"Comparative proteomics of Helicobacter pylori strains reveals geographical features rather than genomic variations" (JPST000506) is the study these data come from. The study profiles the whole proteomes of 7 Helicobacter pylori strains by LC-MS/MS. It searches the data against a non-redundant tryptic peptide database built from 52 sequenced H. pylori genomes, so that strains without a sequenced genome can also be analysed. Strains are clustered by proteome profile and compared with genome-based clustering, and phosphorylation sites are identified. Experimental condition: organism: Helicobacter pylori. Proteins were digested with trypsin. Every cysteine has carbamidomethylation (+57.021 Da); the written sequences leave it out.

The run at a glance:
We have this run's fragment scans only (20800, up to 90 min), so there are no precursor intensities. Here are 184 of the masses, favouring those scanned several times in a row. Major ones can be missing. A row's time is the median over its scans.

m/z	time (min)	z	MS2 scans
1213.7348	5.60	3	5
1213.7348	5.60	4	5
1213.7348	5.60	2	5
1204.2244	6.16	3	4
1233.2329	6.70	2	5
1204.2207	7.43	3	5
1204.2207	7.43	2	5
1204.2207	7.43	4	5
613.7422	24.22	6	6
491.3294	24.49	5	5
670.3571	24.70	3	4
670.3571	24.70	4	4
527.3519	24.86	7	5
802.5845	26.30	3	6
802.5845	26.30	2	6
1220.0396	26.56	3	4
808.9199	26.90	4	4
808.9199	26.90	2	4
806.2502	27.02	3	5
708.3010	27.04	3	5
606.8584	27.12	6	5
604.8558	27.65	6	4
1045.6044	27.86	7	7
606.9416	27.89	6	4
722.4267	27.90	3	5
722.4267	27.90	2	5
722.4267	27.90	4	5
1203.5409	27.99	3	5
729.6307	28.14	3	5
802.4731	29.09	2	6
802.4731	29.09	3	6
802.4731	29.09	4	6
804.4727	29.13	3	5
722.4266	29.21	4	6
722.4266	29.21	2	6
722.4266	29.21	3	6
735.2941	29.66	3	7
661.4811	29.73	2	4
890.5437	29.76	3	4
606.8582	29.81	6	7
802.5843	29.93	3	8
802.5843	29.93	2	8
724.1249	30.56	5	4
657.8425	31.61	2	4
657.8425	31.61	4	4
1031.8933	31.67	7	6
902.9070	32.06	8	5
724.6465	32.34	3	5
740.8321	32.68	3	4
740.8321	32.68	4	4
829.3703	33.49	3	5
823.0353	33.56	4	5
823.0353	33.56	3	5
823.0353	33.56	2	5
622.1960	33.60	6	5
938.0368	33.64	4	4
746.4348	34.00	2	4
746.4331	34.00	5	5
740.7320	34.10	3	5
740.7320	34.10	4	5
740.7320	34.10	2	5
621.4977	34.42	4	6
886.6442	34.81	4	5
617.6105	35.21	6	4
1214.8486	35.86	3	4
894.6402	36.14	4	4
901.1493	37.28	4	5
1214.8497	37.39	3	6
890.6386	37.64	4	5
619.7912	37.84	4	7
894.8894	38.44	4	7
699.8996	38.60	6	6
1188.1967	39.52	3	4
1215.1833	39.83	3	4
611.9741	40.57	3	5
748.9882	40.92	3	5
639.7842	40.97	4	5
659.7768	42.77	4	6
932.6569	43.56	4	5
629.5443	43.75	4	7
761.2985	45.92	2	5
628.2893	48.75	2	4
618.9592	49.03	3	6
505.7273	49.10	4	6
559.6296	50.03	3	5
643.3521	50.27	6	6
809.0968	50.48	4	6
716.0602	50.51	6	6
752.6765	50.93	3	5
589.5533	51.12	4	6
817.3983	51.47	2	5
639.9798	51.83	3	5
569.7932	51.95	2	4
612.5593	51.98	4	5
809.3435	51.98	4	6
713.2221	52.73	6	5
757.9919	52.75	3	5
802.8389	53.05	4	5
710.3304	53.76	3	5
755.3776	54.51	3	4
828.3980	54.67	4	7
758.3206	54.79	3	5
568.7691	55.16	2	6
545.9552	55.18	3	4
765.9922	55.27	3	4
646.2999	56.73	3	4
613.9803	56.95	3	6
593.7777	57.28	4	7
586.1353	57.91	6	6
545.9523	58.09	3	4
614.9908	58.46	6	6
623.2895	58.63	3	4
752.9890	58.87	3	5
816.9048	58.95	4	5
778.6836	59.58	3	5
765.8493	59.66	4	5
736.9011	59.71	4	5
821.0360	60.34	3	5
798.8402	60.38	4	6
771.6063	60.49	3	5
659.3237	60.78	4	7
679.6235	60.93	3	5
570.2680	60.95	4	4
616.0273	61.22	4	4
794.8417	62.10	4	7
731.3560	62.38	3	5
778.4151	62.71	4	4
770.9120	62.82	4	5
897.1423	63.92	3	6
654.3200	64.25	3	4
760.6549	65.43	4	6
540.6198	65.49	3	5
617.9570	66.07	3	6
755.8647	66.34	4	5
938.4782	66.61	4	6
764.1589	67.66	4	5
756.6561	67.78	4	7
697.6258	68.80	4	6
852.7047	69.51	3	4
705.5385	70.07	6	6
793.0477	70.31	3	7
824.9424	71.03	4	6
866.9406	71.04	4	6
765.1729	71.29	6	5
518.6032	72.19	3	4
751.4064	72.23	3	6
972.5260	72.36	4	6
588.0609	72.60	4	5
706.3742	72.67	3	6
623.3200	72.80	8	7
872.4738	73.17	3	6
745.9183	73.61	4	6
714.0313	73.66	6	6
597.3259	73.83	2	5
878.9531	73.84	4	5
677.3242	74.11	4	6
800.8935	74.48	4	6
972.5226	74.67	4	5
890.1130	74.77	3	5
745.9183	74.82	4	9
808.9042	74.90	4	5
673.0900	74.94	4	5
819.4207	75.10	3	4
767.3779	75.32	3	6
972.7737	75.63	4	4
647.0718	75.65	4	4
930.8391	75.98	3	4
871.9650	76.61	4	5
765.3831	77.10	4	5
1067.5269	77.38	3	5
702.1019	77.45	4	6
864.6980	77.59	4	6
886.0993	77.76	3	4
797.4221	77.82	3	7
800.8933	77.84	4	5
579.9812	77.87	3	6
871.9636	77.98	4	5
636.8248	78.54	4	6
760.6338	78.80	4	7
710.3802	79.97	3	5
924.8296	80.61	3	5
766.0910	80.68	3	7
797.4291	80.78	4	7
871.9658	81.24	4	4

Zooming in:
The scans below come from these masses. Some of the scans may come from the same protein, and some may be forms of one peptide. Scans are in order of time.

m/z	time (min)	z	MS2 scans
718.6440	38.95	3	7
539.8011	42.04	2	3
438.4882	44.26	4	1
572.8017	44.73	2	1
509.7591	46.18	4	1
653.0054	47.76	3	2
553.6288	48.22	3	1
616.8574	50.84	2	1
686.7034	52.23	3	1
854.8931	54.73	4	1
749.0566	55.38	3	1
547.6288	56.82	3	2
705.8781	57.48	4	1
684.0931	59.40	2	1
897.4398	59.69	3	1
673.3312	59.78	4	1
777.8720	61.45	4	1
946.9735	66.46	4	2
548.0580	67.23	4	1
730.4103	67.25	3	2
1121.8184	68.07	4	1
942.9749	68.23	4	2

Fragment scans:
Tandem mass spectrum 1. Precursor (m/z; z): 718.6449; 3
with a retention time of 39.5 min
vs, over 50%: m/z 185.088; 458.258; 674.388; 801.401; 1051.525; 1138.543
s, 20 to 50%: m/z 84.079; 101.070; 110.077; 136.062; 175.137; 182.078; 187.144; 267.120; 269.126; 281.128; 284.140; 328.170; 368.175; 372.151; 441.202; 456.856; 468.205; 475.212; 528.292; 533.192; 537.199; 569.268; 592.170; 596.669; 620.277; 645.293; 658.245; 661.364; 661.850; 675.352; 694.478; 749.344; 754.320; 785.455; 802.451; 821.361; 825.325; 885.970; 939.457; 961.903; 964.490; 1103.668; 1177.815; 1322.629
Rank 1: none found

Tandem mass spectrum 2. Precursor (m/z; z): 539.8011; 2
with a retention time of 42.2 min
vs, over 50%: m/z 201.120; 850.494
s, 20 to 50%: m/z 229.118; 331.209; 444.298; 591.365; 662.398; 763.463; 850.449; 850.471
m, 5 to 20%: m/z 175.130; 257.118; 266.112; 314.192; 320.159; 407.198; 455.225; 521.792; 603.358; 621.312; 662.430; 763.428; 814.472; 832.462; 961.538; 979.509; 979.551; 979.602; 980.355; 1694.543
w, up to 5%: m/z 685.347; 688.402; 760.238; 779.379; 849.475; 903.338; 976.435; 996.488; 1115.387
Rank 1: VESTAFLGVR 0.99
From: TonB-dependent receptor (BB432_00385, A0AAX0RKT6)
Fragment matches: [(201.120, "a2"), (229.118, "b2"), (320.159, "TAF internal"), (331.209, "y3"), (444.298, "y4"), (591.365, "y5"), (662.398, "y6"), (832.462, "y8-H2O"), (850.471, "y8"), (979.509, "y9")]

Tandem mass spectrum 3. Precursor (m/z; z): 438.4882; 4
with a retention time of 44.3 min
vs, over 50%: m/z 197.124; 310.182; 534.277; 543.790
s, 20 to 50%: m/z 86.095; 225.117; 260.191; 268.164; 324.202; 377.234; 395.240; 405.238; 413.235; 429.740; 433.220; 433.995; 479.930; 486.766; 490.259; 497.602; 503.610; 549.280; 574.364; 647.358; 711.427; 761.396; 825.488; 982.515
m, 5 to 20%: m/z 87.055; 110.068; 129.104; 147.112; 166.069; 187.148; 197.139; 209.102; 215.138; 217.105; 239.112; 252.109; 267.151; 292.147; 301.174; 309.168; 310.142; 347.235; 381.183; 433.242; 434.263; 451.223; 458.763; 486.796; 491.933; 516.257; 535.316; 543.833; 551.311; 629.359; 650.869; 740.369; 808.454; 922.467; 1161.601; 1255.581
Rank 1: ELAHTINFNHNLSLK 0.99
From: TonB-dependent receptor (BB432_00385, A0AAX0RKT6)
Fragment matches: [(86.095, "imm(L/I)"), (87.055, "imm(N)"), (129.104, "y1-H2O"), (147.112, "y1"), (215.138, "a2"), (347.235, "y3"), (413.235, "y7++"), (433.220, "b4-H2O"), (433.995, "parent-H2O++++"), (451.223, "b4"), (479.930, "y12+++"), (486.766, "y8++"), (503.610, "y13+++"), (534.277, "b5-H2O"), (543.790, "y9++"), (574.364, "y5"), (647.358, "b6-H2O"), (650.869, "y11++"), (711.427, "y6"), (761.396, "b7-H2O"), (808.454, "y7-NH3")]

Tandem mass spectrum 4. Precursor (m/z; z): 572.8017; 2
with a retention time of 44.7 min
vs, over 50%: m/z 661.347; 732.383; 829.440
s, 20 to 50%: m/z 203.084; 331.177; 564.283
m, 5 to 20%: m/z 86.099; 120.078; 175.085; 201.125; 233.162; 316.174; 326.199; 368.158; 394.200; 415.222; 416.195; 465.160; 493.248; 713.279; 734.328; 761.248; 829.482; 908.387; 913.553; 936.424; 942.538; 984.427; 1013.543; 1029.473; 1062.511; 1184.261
Rank 1: MALPAPGFNAR 0.99
From: TonB-dependent receptor (BB432_00385, A0AAX0RKT6)
Fragment matches: [(86.099, "imm(L/I)"), (120.078, "imm(F)"), (203.084, "b2"), (316.174, "b3"), (331.177, "y6++"), (415.222, "y8++"), (416.195, "PGFN internal"), (564.283, "y5"), (661.347, "y6"), (732.383, "y7"), (829.440, "y8"), (942.538, "y9"), (1013.543, "y10")]

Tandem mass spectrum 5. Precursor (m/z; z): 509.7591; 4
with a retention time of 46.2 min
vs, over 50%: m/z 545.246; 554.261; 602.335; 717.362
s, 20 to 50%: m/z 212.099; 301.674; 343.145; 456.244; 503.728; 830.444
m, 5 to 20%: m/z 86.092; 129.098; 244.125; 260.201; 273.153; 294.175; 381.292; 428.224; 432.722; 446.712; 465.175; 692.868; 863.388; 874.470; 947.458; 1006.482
Rank 1: GNIFHHDANTVIDPNMIK 0.90
From: TonB-dependent receptor (BB432_00385, A0AAX0RKT6)
Fragment matches: [(260.201, "y2"), (301.674, "y5++"), (343.145, "PNM internal"), (446.712, "b8++"), (503.728, "b9++"), (545.246, "b10-H2O++"), (554.261, "b10++"), (602.335, "y5"), (717.362, "y6"), (830.444, "y7")]

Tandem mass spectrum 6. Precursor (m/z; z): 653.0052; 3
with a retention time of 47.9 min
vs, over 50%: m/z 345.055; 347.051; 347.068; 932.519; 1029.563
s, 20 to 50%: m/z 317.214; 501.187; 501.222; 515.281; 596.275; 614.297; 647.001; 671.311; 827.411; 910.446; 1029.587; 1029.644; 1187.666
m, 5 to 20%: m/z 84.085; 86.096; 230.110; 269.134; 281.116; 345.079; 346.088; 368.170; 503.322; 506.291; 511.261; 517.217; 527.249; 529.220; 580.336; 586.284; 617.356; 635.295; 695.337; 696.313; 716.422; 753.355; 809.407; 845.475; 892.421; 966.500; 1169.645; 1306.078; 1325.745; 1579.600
Rank 1: PSNSDIGVGTPSEVNSVLGK 0.90
From: TonB-dependent receptor (BB432_00385, A0AAX0RKT6)
Fragment matches: [(86.096, "imm(L/I)"), (317.214, "y3"), (501.187, "b5"), (503.322, "y5"), (515.281, "y10++"), (527.249, "PSEVN internal"), (596.275, "b6-H2O"), (617.356, "y6"), (647.001, "parent-H2O+++"), (671.311, "b7"), (716.422, "y7"), (753.355, "b8-NH3"), (845.475, "y8"), (932.519, "y9"), (1029.563, "y10")]

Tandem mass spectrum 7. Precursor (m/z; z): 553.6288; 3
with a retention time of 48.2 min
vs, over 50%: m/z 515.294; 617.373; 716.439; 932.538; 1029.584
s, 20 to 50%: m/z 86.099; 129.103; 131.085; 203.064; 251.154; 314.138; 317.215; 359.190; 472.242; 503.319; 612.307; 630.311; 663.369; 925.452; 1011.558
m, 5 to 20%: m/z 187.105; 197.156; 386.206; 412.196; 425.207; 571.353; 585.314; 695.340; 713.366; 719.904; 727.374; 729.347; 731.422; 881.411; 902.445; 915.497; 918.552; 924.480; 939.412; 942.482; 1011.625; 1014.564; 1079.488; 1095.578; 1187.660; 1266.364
Compared with scan 6, this peptide measures about 298.13 Da lighter. Shared peaks include scan 6's y3 and y5. Moved by the same mass: that scan's b5 to 203.064 (b2 here).
Rank 1: SDIGVGTPSEVNSVLGK 0.99
From: TonB-dependent receptor (BB432_00385, A0AAX0RKT6)
Fragment matches: [(86.099, "imm(L/I)"), (129.103, "y1-H2O"), (187.105, "y2-NH3"), (203.064, "b2"), (314.138, "PSE internal"), (317.215, "y3"), (472.242, "b5"), (503.319, "y5"), (585.314, "y12-H2O++"), (612.307, "b7-H2O"), (617.373, "y6"), (630.311, "b7"), (663.369, "y14-H2O++"), (716.439, "y7"), (719.904, "y15-H2O++"), (727.374, "b8"), (1011.558, "y10-H2O")]

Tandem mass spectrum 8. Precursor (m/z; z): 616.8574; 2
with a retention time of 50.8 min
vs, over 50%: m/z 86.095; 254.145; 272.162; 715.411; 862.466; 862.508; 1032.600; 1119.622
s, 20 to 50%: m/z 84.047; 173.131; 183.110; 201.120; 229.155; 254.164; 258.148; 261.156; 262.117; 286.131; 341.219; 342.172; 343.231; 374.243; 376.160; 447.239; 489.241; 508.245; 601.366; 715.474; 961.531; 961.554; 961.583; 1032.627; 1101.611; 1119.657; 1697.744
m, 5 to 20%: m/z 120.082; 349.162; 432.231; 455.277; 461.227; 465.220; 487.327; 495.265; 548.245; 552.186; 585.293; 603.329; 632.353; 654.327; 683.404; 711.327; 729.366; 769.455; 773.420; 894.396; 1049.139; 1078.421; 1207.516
Rank 1: ISAVFNNILNK 0.99
From: TonB-dependent receptor (BB432_00385, A0AAX0RKT6)
Fragment matches: [(86.095, "imm(L/I)"), (120.082, "imm(F)"), (173.131, "a2"), (183.110, "b2-H2O"), (201.120, "b2"), (258.148, "SAV internal"), (261.156, "y2"), (272.162, "b3"), (341.219, "NIL internal"), (374.243, "y3"), (376.160, "FNN internal"), (487.327, "y4"), (601.366, "y5"), (632.353, "b6"), (715.411, "y6"), (729.366, "b7-NH3"), (862.466, "y7"), (961.554, "y8"), (1032.600, "y9"), (1101.611, "y10-H2O"), (1119.622, "y10")]

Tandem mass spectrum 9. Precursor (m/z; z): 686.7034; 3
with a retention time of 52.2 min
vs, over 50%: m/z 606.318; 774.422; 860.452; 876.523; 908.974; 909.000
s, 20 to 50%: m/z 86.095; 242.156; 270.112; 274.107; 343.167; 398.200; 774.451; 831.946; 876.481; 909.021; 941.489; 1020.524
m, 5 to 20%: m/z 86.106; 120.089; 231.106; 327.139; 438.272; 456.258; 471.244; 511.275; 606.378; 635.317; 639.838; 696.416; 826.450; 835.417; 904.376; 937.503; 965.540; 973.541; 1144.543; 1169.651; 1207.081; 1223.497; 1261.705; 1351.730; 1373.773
Rank 1: GALPGDGVLMRDPTVIYQR 0.90
From: TonB-dependent receptor (BB432_00385, A0AAX0RKT6)
Fragment matches: [(86.095, "imm(L/I)"), (606.318, "y16+++"), (639.838, "y10++"), (774.422, "y13++"), (831.946, "y14++"), (860.452, "y15++"), (876.481, "y7"), (908.974, "y16++")]

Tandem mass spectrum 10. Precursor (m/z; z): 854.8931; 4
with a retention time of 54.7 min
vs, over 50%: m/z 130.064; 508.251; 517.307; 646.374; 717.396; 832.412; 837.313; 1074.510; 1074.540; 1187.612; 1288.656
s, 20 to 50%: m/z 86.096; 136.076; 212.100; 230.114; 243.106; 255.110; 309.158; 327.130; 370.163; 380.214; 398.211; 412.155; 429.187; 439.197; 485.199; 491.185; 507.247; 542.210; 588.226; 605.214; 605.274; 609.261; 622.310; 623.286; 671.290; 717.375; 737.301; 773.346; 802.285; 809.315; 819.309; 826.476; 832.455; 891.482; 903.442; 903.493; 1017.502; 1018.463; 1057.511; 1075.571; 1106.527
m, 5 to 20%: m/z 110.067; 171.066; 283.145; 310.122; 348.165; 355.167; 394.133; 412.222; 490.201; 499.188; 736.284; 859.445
Rank 1: NPDYDMTPPNAQNPSANDWTLGNADAEGTLAR 0.90
From: TonB-dependent receptor (BB432_00385, A0AAX0RKT6)
Fragment matches: [(86.096, "imm(L/I)"), (136.076, "imm(Y)"), (212.100, "b2"), (309.158, "PPN internal"), (327.130, "b3"), (485.199, "PSAND internal"), (490.201, "b4"), (508.251, "PPNAQ internal"), (517.307, "y5"), (605.214, "b5"), (717.396, "y7"), (809.315, "a7"), (819.309, "b7-H2O"), (832.412, "y8"), (837.313, "b7"), (903.442, "y9"), (1017.502, "y10"), (1057.511, "y11-NH3"), (1074.510, "y11"), (1187.612, "y12"), (1288.656, "y13")]

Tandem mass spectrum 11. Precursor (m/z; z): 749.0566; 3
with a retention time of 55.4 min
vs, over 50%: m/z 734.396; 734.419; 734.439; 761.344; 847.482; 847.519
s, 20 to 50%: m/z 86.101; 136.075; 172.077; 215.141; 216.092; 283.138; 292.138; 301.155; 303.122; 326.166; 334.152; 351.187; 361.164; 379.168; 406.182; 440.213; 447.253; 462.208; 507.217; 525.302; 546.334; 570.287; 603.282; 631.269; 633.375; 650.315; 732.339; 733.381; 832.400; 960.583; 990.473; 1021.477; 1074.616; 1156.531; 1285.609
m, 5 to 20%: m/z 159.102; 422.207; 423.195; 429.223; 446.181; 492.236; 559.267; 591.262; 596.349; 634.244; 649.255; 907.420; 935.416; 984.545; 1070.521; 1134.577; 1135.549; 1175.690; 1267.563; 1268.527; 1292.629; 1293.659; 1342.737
Rank 1: EITNYQTGYTNIITSVNSVK 0.90
From: Outer membrane protein (F7218_01095, A0A7K1NYL6)
Fragment matches: [(136.075, "imm(Y)"), (215.141, "a2"), (326.166, "b3-H2O"), (440.213, "b4-H2O"), (447.253, "y4"), (507.217, "TNYQ internal"), (546.334, "y5"), (603.282, "b5-H2O"), (734.396, "y7"), (832.400, "b7-H2O"), (847.482, "y8"), (907.420, "b8"), (960.583, "y9"), (1074.616, "y10"), (1267.563, "b11-H2O"), (1268.527, "b11-NH3")]

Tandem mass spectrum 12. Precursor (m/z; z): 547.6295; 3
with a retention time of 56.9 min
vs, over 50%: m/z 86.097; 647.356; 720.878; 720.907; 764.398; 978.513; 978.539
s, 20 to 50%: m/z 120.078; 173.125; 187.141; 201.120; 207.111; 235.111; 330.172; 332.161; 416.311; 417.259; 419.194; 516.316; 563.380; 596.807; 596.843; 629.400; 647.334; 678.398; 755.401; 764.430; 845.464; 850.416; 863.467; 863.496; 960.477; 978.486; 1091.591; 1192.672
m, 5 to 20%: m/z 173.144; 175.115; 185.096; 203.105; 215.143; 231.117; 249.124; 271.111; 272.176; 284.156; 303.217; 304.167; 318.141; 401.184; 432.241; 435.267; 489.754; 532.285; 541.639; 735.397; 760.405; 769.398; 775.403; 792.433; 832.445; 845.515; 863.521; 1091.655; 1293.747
Rank 1: LSFTTIDANDFLRK 0.99
From: TonB-dependent receptor (BB432_00385, A0AAX0RKT6)
Fragment matches: [(86.097, "imm(L/I)"), (120.078, "imm(F)"), (201.120, "b2"), (303.217, "y2"), (417.259, "FLR internal"), (432.241, "y7++"), (489.754, "y8++"), (532.285, "b5-H2O"), (647.334, "y11++"), (678.398, "y5"), (720.878, "y12++"), (755.401, "y13-H2O++"), (764.398, "y13++"), (775.403, "y6-NH3"), (792.433, "y6"), (845.464, "y7-H2O"), (863.467, "y7"), (960.477, "y8-H2O"), (978.513, "y8"), (1091.591, "y9")]

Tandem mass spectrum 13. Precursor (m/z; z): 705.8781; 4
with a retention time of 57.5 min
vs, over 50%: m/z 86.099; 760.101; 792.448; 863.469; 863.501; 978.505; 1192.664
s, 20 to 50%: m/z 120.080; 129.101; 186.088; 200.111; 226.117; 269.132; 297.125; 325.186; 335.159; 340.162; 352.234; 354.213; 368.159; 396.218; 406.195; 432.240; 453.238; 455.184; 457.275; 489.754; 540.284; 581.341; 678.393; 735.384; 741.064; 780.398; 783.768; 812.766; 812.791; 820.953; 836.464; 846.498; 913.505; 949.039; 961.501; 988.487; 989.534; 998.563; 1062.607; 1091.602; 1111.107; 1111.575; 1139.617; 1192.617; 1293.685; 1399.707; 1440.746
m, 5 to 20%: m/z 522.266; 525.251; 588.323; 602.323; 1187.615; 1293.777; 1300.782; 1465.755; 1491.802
Compared with scan 12, the neutral mass is about 1179.62 Da heavier. Shared peaks include scan 12's y5, y6, y7, y7++, y8, y8++ and y9.
Rank 1: GAANASAGPGAVAGKLSFTTIDANDFLRK 0.99
From: TonB-dependent receptor (BB432_00385, A0AAX0RKT6)
Fragment matches: [(86.099, "imm(L/I)"), (120.080, "imm(F)"), (129.101, "y1-H2O"), (186.088, "AN internal"), (226.117, "AGP internal"), (297.125, "b4-NH3"), (325.186, "PGAV internal"), (368.159, "b5-NH3"), (432.240, "y7++"), (455.184, "b6-NH3"), (489.754, "y8++"), (525.251, "b7-H2O"), (678.393, "y5"), (741.064, "y21+++"), (783.768, "y23+++"), (792.448, "y6"), (812.766, "y24+++"), (863.469, "y7"), (913.505, "y16++"), (978.505, "y8"), (989.534, "y18-H2O++"), (998.563, "y18++"), (1091.602, "y9"), (1111.107, "y21++"), (1139.617, "y22++"), (1192.617, "y10"), (1293.685, "b16"), (1440.746, "y12")]

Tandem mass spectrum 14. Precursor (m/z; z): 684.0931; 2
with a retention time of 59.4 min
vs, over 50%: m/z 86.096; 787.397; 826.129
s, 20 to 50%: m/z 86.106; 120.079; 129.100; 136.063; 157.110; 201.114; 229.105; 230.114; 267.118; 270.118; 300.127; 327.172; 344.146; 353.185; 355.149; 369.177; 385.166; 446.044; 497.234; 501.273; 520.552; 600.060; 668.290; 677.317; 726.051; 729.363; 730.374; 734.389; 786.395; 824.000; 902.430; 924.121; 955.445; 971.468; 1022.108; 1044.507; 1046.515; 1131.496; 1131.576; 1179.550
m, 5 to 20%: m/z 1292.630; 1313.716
Rank 1: no confident match

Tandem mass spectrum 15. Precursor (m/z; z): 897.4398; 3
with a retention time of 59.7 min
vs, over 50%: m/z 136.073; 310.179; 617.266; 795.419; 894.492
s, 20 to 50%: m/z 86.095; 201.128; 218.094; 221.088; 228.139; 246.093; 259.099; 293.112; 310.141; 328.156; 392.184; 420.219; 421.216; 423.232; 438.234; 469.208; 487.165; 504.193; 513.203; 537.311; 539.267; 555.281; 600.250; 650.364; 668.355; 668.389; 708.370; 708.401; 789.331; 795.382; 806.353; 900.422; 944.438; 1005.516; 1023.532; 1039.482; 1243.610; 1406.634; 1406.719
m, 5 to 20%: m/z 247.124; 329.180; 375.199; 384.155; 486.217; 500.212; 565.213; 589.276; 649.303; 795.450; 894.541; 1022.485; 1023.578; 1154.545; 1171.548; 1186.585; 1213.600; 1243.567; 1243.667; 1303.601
Rank 1: NMSGNLPETINIYGYEVSGNVQYK 0.90
From: TonB-dependent receptor (BB432_00385, A0AAX0RKT6)
Fragment matches: [(86.095, "imm(L/I)"), (136.073, "imm(Y)"), (218.094, "a2"), (246.093, "b2"), (310.141, "PET-H2O internal"), (310.179, "y2"), (328.156, "PET internal"), (392.184, "YEV internal"), (421.216, "y3-NH3"), (438.234, "y3"), (487.165, "b5-NH3"), (504.193, "b5"), (513.203, "YGYE internal"), (537.311, "y4"), (555.281, "PETIN internal"), (600.250, "b6-NH3"), (617.266, "b6"), (708.370, "y6"), (795.419, "y7"), (894.492, "y8"), (944.438, "b9"), (1005.516, "y9-H2O"), (1023.532, "y9"), (1039.482, "b10-H2O"), (1154.545, "b11-NH3"), (1171.548, "b11"), (1186.585, "y10"), (1243.610, "y11")]

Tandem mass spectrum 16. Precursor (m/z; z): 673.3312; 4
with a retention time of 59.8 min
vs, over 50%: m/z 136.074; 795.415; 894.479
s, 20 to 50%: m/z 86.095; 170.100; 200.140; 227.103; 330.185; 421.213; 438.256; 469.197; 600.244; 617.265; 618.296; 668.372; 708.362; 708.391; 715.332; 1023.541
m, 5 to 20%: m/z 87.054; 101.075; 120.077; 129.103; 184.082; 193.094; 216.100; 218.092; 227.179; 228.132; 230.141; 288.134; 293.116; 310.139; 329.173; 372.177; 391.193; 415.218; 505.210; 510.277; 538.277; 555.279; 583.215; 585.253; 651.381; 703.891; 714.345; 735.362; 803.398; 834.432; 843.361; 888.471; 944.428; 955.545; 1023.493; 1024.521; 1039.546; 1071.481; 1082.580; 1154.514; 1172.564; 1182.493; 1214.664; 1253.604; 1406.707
The same neutral mass as scan 15, in a different charge state and at about the same time. Shared peaks include that scan's b6, b9, y6, y7 and y8.
Rank 1: NMSGNLPETINIYGYEVSGNVQYK 0.90
From: TonB-dependent receptor (BB432_00385, A0AAX0RKT6)
Fragment matches: [(86.095, "imm(L/I)"), (87.054, "a1"), (129.103, "y1-H2O"), (136.074, "imm(Y)"), (218.092, "a2"), (391.193, "NIY internal"), (421.213, "y3-NH3"), (600.244, "b6-NH3"), (617.265, "b6"), (708.362, "y6"), (795.415, "y7"), (843.361, "b8"), (894.479, "y8"), (944.428, "b9"), (1023.493, "y9"), (1154.514, "b11-NH3")]

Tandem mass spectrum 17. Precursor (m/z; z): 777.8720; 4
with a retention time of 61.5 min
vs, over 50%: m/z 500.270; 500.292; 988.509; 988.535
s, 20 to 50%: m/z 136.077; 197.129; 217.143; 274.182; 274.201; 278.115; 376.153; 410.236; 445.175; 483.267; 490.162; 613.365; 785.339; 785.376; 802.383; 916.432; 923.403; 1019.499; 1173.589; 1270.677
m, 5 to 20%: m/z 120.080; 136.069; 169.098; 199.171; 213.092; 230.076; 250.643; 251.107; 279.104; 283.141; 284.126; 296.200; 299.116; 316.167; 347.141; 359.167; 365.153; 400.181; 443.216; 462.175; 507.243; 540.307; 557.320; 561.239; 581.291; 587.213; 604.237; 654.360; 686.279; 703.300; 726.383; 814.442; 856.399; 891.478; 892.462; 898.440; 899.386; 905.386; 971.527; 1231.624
Rank 1: GGDYNPVVNPFAYNSNEPANPDYIPEVR 0.90
From: TonB-dependent receptor (BB432_00385, A0AAX0RKT6)
Fragment matches: [(120.080, "imm(F)"), (136.077, "imm(Y)"), (230.076, "b3"), (250.643, "y4++"), (283.141, "PAN internal"), (316.167, "PFA internal"), (376.153, "PDY internal"), (410.236, "NPVV internal"), (490.162, "b5-NH3"), (500.292, "y4"), (587.213, "b6-NH3"), (604.237, "b6"), (613.365, "y5"), (654.360, "PVVNPF internal"), (686.279, "b7-NH3"), (703.300, "b7"), (785.339, "b8-NH3"), (802.383, "b8"), (899.386, "b9-NH3"), (916.432, "b9"), (988.509, "y8"), (1173.589, "y10")]

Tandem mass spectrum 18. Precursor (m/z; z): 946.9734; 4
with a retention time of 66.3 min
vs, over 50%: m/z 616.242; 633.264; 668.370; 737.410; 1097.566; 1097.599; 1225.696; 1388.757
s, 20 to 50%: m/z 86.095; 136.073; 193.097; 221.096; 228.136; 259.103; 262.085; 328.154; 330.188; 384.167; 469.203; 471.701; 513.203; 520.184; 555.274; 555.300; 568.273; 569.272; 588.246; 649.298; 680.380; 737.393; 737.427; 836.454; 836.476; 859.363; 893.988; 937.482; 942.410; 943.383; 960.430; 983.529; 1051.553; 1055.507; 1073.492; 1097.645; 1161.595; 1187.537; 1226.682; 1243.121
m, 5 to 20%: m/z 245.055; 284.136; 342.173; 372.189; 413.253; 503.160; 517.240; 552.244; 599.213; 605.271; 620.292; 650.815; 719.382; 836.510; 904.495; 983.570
Rank 1: NM[+15.9949]SGNLPETINIYGYEVSGNVQYKNFVGTFSVAR 0.90
From: TonB-dependent receptor (BB432_00385, A0AAX0RKT6)
Fragment matches: [(86.095, "imm(L/I)"), (228.136, "NL internal"), (245.055, "b2-NH3"), (259.103, "SGN internal"), (262.085, "b2"), (372.189, "SGNL internal"), (503.160, "b5-NH3"), (520.184, "b5"), (555.274, "PETIN internal"), (569.272, "b6-CH4SO"), (605.271, "a6"), (616.242, "b6-NH3"), (633.264, "b6"), (680.380, "y6"), (719.382, "y7-H2O"), (737.393, "y7"), (836.454, "y8"), (859.363, "b8"), (937.482, "y17++"), (942.410, "b9-H2O"), (943.383, "b9-NH3"), (983.529, "y9"), (1051.553, "y19++"), (1073.492, "b10"), (1097.566, "y10"), (1161.595, "y21++"), (1187.537, "b11"), (1243.121, "y22++"), (1388.757, "y12")]

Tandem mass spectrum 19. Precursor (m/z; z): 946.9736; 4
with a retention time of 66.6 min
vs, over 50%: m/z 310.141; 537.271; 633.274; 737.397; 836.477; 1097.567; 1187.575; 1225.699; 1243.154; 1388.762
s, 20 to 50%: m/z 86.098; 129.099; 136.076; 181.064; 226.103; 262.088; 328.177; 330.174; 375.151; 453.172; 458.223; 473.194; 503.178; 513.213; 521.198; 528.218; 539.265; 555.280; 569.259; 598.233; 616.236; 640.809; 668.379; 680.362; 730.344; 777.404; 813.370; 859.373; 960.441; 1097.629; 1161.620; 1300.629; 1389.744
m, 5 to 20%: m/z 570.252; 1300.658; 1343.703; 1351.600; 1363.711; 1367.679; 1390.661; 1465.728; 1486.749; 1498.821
The same precursor as scan 18 and at about the same time. The peaks in common include scan 18's b2, b6, b8, y7, y10 and y12.
Rank 1: NM[+15.9949]SGNLPETINIYGYEVSGNVQYKNFVGTFSVAR 0.60
From: TonB-dependent receptor (BB432_00385, A0AAX0RKT6), if the peptide is right
Fragment matches: [(86.098, "imm(L/I)"), (136.076, "imm(Y)"), (262.088, "b2"), (555.280, "PETIN internal"), (616.236, "b6-NH3"), (633.274, "b6"), (680.362, "y6"), (737.397, "y7"), (836.477, "y8"), (859.373, "b8"), (1097.567, "y10"), (1225.699, "y11"), (1300.629, "b12"), (1388.762, "y12")]

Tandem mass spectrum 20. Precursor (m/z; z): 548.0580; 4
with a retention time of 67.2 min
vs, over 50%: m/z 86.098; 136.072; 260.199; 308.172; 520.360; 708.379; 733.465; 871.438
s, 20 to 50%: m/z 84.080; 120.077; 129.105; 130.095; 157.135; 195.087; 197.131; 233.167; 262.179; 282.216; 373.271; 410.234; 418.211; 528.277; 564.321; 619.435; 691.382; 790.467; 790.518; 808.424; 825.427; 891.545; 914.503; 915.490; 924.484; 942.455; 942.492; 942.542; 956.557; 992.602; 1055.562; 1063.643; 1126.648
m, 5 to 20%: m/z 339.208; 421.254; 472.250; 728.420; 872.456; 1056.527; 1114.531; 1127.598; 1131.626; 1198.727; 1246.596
Rank 1: GHLLADTYALAATTGNVFILK 0.99
From: TonB-dependent receptor (BB432_00385, A0AAX0RKT6)
Fragment matches: [(84.080, "imm(K-NH3)"), (86.098, "imm(L/I)"), (195.087, "b2"), (260.199, "y2"), (308.172, "b3"), (418.211, "GNVF internal"), (421.254, "b4"), (528.277, "b10++"), (708.379, "b7"), (733.465, "y6"), (790.467, "y7"), (871.438, "b8"), (891.545, "y8"), (942.455, "b9"), (1055.562, "b10")]

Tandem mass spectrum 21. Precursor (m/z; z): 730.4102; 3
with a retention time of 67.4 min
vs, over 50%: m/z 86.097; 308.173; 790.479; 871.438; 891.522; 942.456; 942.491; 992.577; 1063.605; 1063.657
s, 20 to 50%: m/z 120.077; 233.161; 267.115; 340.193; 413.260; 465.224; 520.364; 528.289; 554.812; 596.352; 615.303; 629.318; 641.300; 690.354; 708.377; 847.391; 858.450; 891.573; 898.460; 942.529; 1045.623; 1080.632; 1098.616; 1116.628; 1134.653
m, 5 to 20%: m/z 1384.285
The same neutral mass as scan 20, in a different charge state and at about the same time. Shared peaks include that scan's b3, b7, b8, b9, b10++ and y7.
Rank 1: GHLLADTYALAATTGNVFILK 0.90
From: TonB-dependent receptor (BB432_00385, A0AAX0RKT6)
Fragment matches: [(86.097, "imm(L/I)"), (308.173, "b3"), (528.289, "b10++"), (690.354, "b7-H2O"), (708.377, "b7"), (790.479, "y7"), (871.438, "b8"), (891.522, "y8"), (942.456, "b9"), (992.577, "y9"), (1045.623, "y10-H2O"), (1063.605, "y10"), (1116.628, "y11-H2O"), (1134.653, "y11")]

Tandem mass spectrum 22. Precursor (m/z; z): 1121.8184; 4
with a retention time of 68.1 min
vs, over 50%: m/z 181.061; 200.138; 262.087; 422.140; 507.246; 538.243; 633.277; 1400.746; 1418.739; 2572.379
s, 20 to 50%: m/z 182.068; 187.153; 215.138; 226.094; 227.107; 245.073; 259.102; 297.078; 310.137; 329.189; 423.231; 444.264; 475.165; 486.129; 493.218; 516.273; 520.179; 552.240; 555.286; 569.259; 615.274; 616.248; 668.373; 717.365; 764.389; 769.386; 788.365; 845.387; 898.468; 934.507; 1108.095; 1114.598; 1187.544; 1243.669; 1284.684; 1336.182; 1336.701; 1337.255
Rank 1: NM[+15.9949]SGNLPETINIYGYEVSGNVQYKNFVGTFSVARSWPTAR selected as M+1 0.50; else NM[+15.9949]SGNLPETINIYGYEVSGN[+0.9840]VQYKNFVGTFSVARSWPTAR 0.05
From: TonB-dependent receptor (BB432_00385, A0AAX0RKT6), if the peptide is right
Fragment matches for the leading candidate: [(262.087, "b2"), (329.189, "y3-H2O"), (444.264, "y4"), (520.179, "b5"), (616.248, "b6-NH3"), (633.277, "b6"), (717.365, "y6"), (898.468, "y16++"), (1108.095, "y19++"), (1187.544, "b11"), (1336.182, "y24++"), (1400.746, "y25++"), (1418.739, "y13-NH3")]

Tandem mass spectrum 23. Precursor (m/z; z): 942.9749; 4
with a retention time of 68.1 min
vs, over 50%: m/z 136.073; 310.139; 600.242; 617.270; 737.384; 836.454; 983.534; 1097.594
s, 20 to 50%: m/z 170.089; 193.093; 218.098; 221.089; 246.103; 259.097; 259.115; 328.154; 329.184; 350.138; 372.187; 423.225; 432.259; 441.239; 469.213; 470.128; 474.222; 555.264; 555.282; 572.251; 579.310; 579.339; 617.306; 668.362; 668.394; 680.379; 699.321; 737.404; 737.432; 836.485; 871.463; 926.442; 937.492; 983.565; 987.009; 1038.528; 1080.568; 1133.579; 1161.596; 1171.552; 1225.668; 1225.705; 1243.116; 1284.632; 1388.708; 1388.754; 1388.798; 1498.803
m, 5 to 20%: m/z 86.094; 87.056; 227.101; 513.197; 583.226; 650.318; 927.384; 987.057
Relative to scan 18, the neutral mass is about 15.99 Da lighter. The peaks in common include that scan's y6, y7, y8, y9, y12, y17++, y21++ and y22++. Moved by the same mass: that scan's b6 to 617.270, b11 to 1171.552.
Rank 1: NMSGNLPETINIYGYEVSGNVQYKNFVGTFSVAR 0.90
From: TonB-dependent receptor (BB432_00385, A0AAX0RKT6)
Fragment matches: [(86.094, "imm(L/I)"), (87.056, "a1"), (136.073, "imm(Y)"), (218.098, "a2"), (310.139, "PET-H2O internal"), (328.154, "PET internal"), (329.184, "TIN internal"), (350.138, "GYE internal"), (432.259, "y4"), (441.239, "LPET internal"), (555.282, "PETIN internal"), (579.339, "y5"), (600.242, "b6-NH3"), (617.270, "b6"), (668.362, "PETINI internal"), (680.379, "y6"), (737.404, "y7"), (836.454, "y8"), (927.384, "b9-NH3"), (937.492, "y17++"), (983.534, "y9"), (987.009, "y18++"), (1080.568, "y10-NH3"), (1097.594, "y10"), (1161.596, "y21++"), (1171.552, "b11"), (1225.668, "y11"), (1243.116, "y22++"), (1284.632, "b12"), (1388.754, "y12"), (1498.803, "y13-H2O")]

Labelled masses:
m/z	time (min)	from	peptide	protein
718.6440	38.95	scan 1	no label	-
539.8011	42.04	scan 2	VESTAFLGVR	TonB-dependent receptor (A0AAX0RKT6)
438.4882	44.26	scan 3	ELAHTINFNHNLSLK	TonB-dependent receptor (A0AAX0RKT6)
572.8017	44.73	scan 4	MALPAPGFNAR	TonB-dependent receptor (A0AAX0RKT6)
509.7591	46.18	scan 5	GNIFHHDANTVIDPNMIK	TonB-dependent receptor (A0AAX0RKT6)
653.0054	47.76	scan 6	PSNSDIGVGTPSEVNSVLGK	TonB-dependent receptor (A0AAX0RKT6)
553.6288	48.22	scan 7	SDIGVGTPSEVNSVLGK	TonB-dependent receptor (A0AAX0RKT6)
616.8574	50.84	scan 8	ISAVFNNILNK	TonB-dependent receptor (A0AAX0RKT6)
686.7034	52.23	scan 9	GALPGDGVLMRDPTVIYQR	TonB-dependent receptor (A0AAX0RKT6)
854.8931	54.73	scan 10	NPDYDMTPPNAQNPSANDWTLGNADAEGTLAR	TonB-dependent receptor (A0AAX0RKT6)
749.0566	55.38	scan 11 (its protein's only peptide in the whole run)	EITNYQTGYTNIITSVNSVK	Outer membrane protein (A0A7K1NYL6) (rests on one peptide)
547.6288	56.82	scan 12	LSFTTIDANDFLRK	TonB-dependent receptor (A0AAX0RKT6)
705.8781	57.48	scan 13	GAANASAGPGAVAGKLSFTTIDANDFLRK	TonB-dependent receptor (A0AAX0RKT6)
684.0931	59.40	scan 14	no label	-
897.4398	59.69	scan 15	NMSGNLPETINIYGYEVSGNVQYK	TonB-dependent receptor (A0AAX0RKT6)
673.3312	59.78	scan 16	NMSGNLPETINIYGYEVSGNVQYK	TonB-dependent receptor (A0AAX0RKT6)
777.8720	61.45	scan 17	GGDYNPVVNPFAYNSNEPANPDYIPEVR	TonB-dependent receptor (A0AAX0RKT6)
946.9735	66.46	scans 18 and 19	NM[+15.9949]SGNLPETINIYGYEVSGNVQYKNFVGTFSVAR	TonB-dependent receptor (A0AAX0RKT6)
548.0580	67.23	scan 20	GHLLADTYALAATTGNVFILK	TonB-dependent receptor (A0AAX0RKT6)
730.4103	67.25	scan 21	GHLLADTYALAATTGNVFILK	TonB-dependent receptor (A0AAX0RKT6)
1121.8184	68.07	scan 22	NM[+15.9949]SGNLPETINIYGYEVSGNVQYKNFVGTFSVARSWPTAR selected as M+1 (uncertain)	TonB-dependent receptor (A0AAX0RKT6), if the peptide is right
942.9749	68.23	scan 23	NMSGNLPETINIYGYEVSGNVQYKNFVGTFSVAR	TonB-dependent receptor (A0AAX0RKT6)

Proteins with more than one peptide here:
- Scans 2, 3, 4, 5, 6, 7, 8, 9, 10, 12, 13, 15, 16, 17, 18, 20, 21 and 23: 15 peptides of TonB-dependent receptor (BB432_00385, A0AAX0RKT6). These scans cover residues 103-120, 127-155, 220-239, 293-307, 321-358, 414-445, 611-629, 684-717, 724-744, 809-819 and 846-856 of its 863 residues. Scans 19 and 22 may belong here too.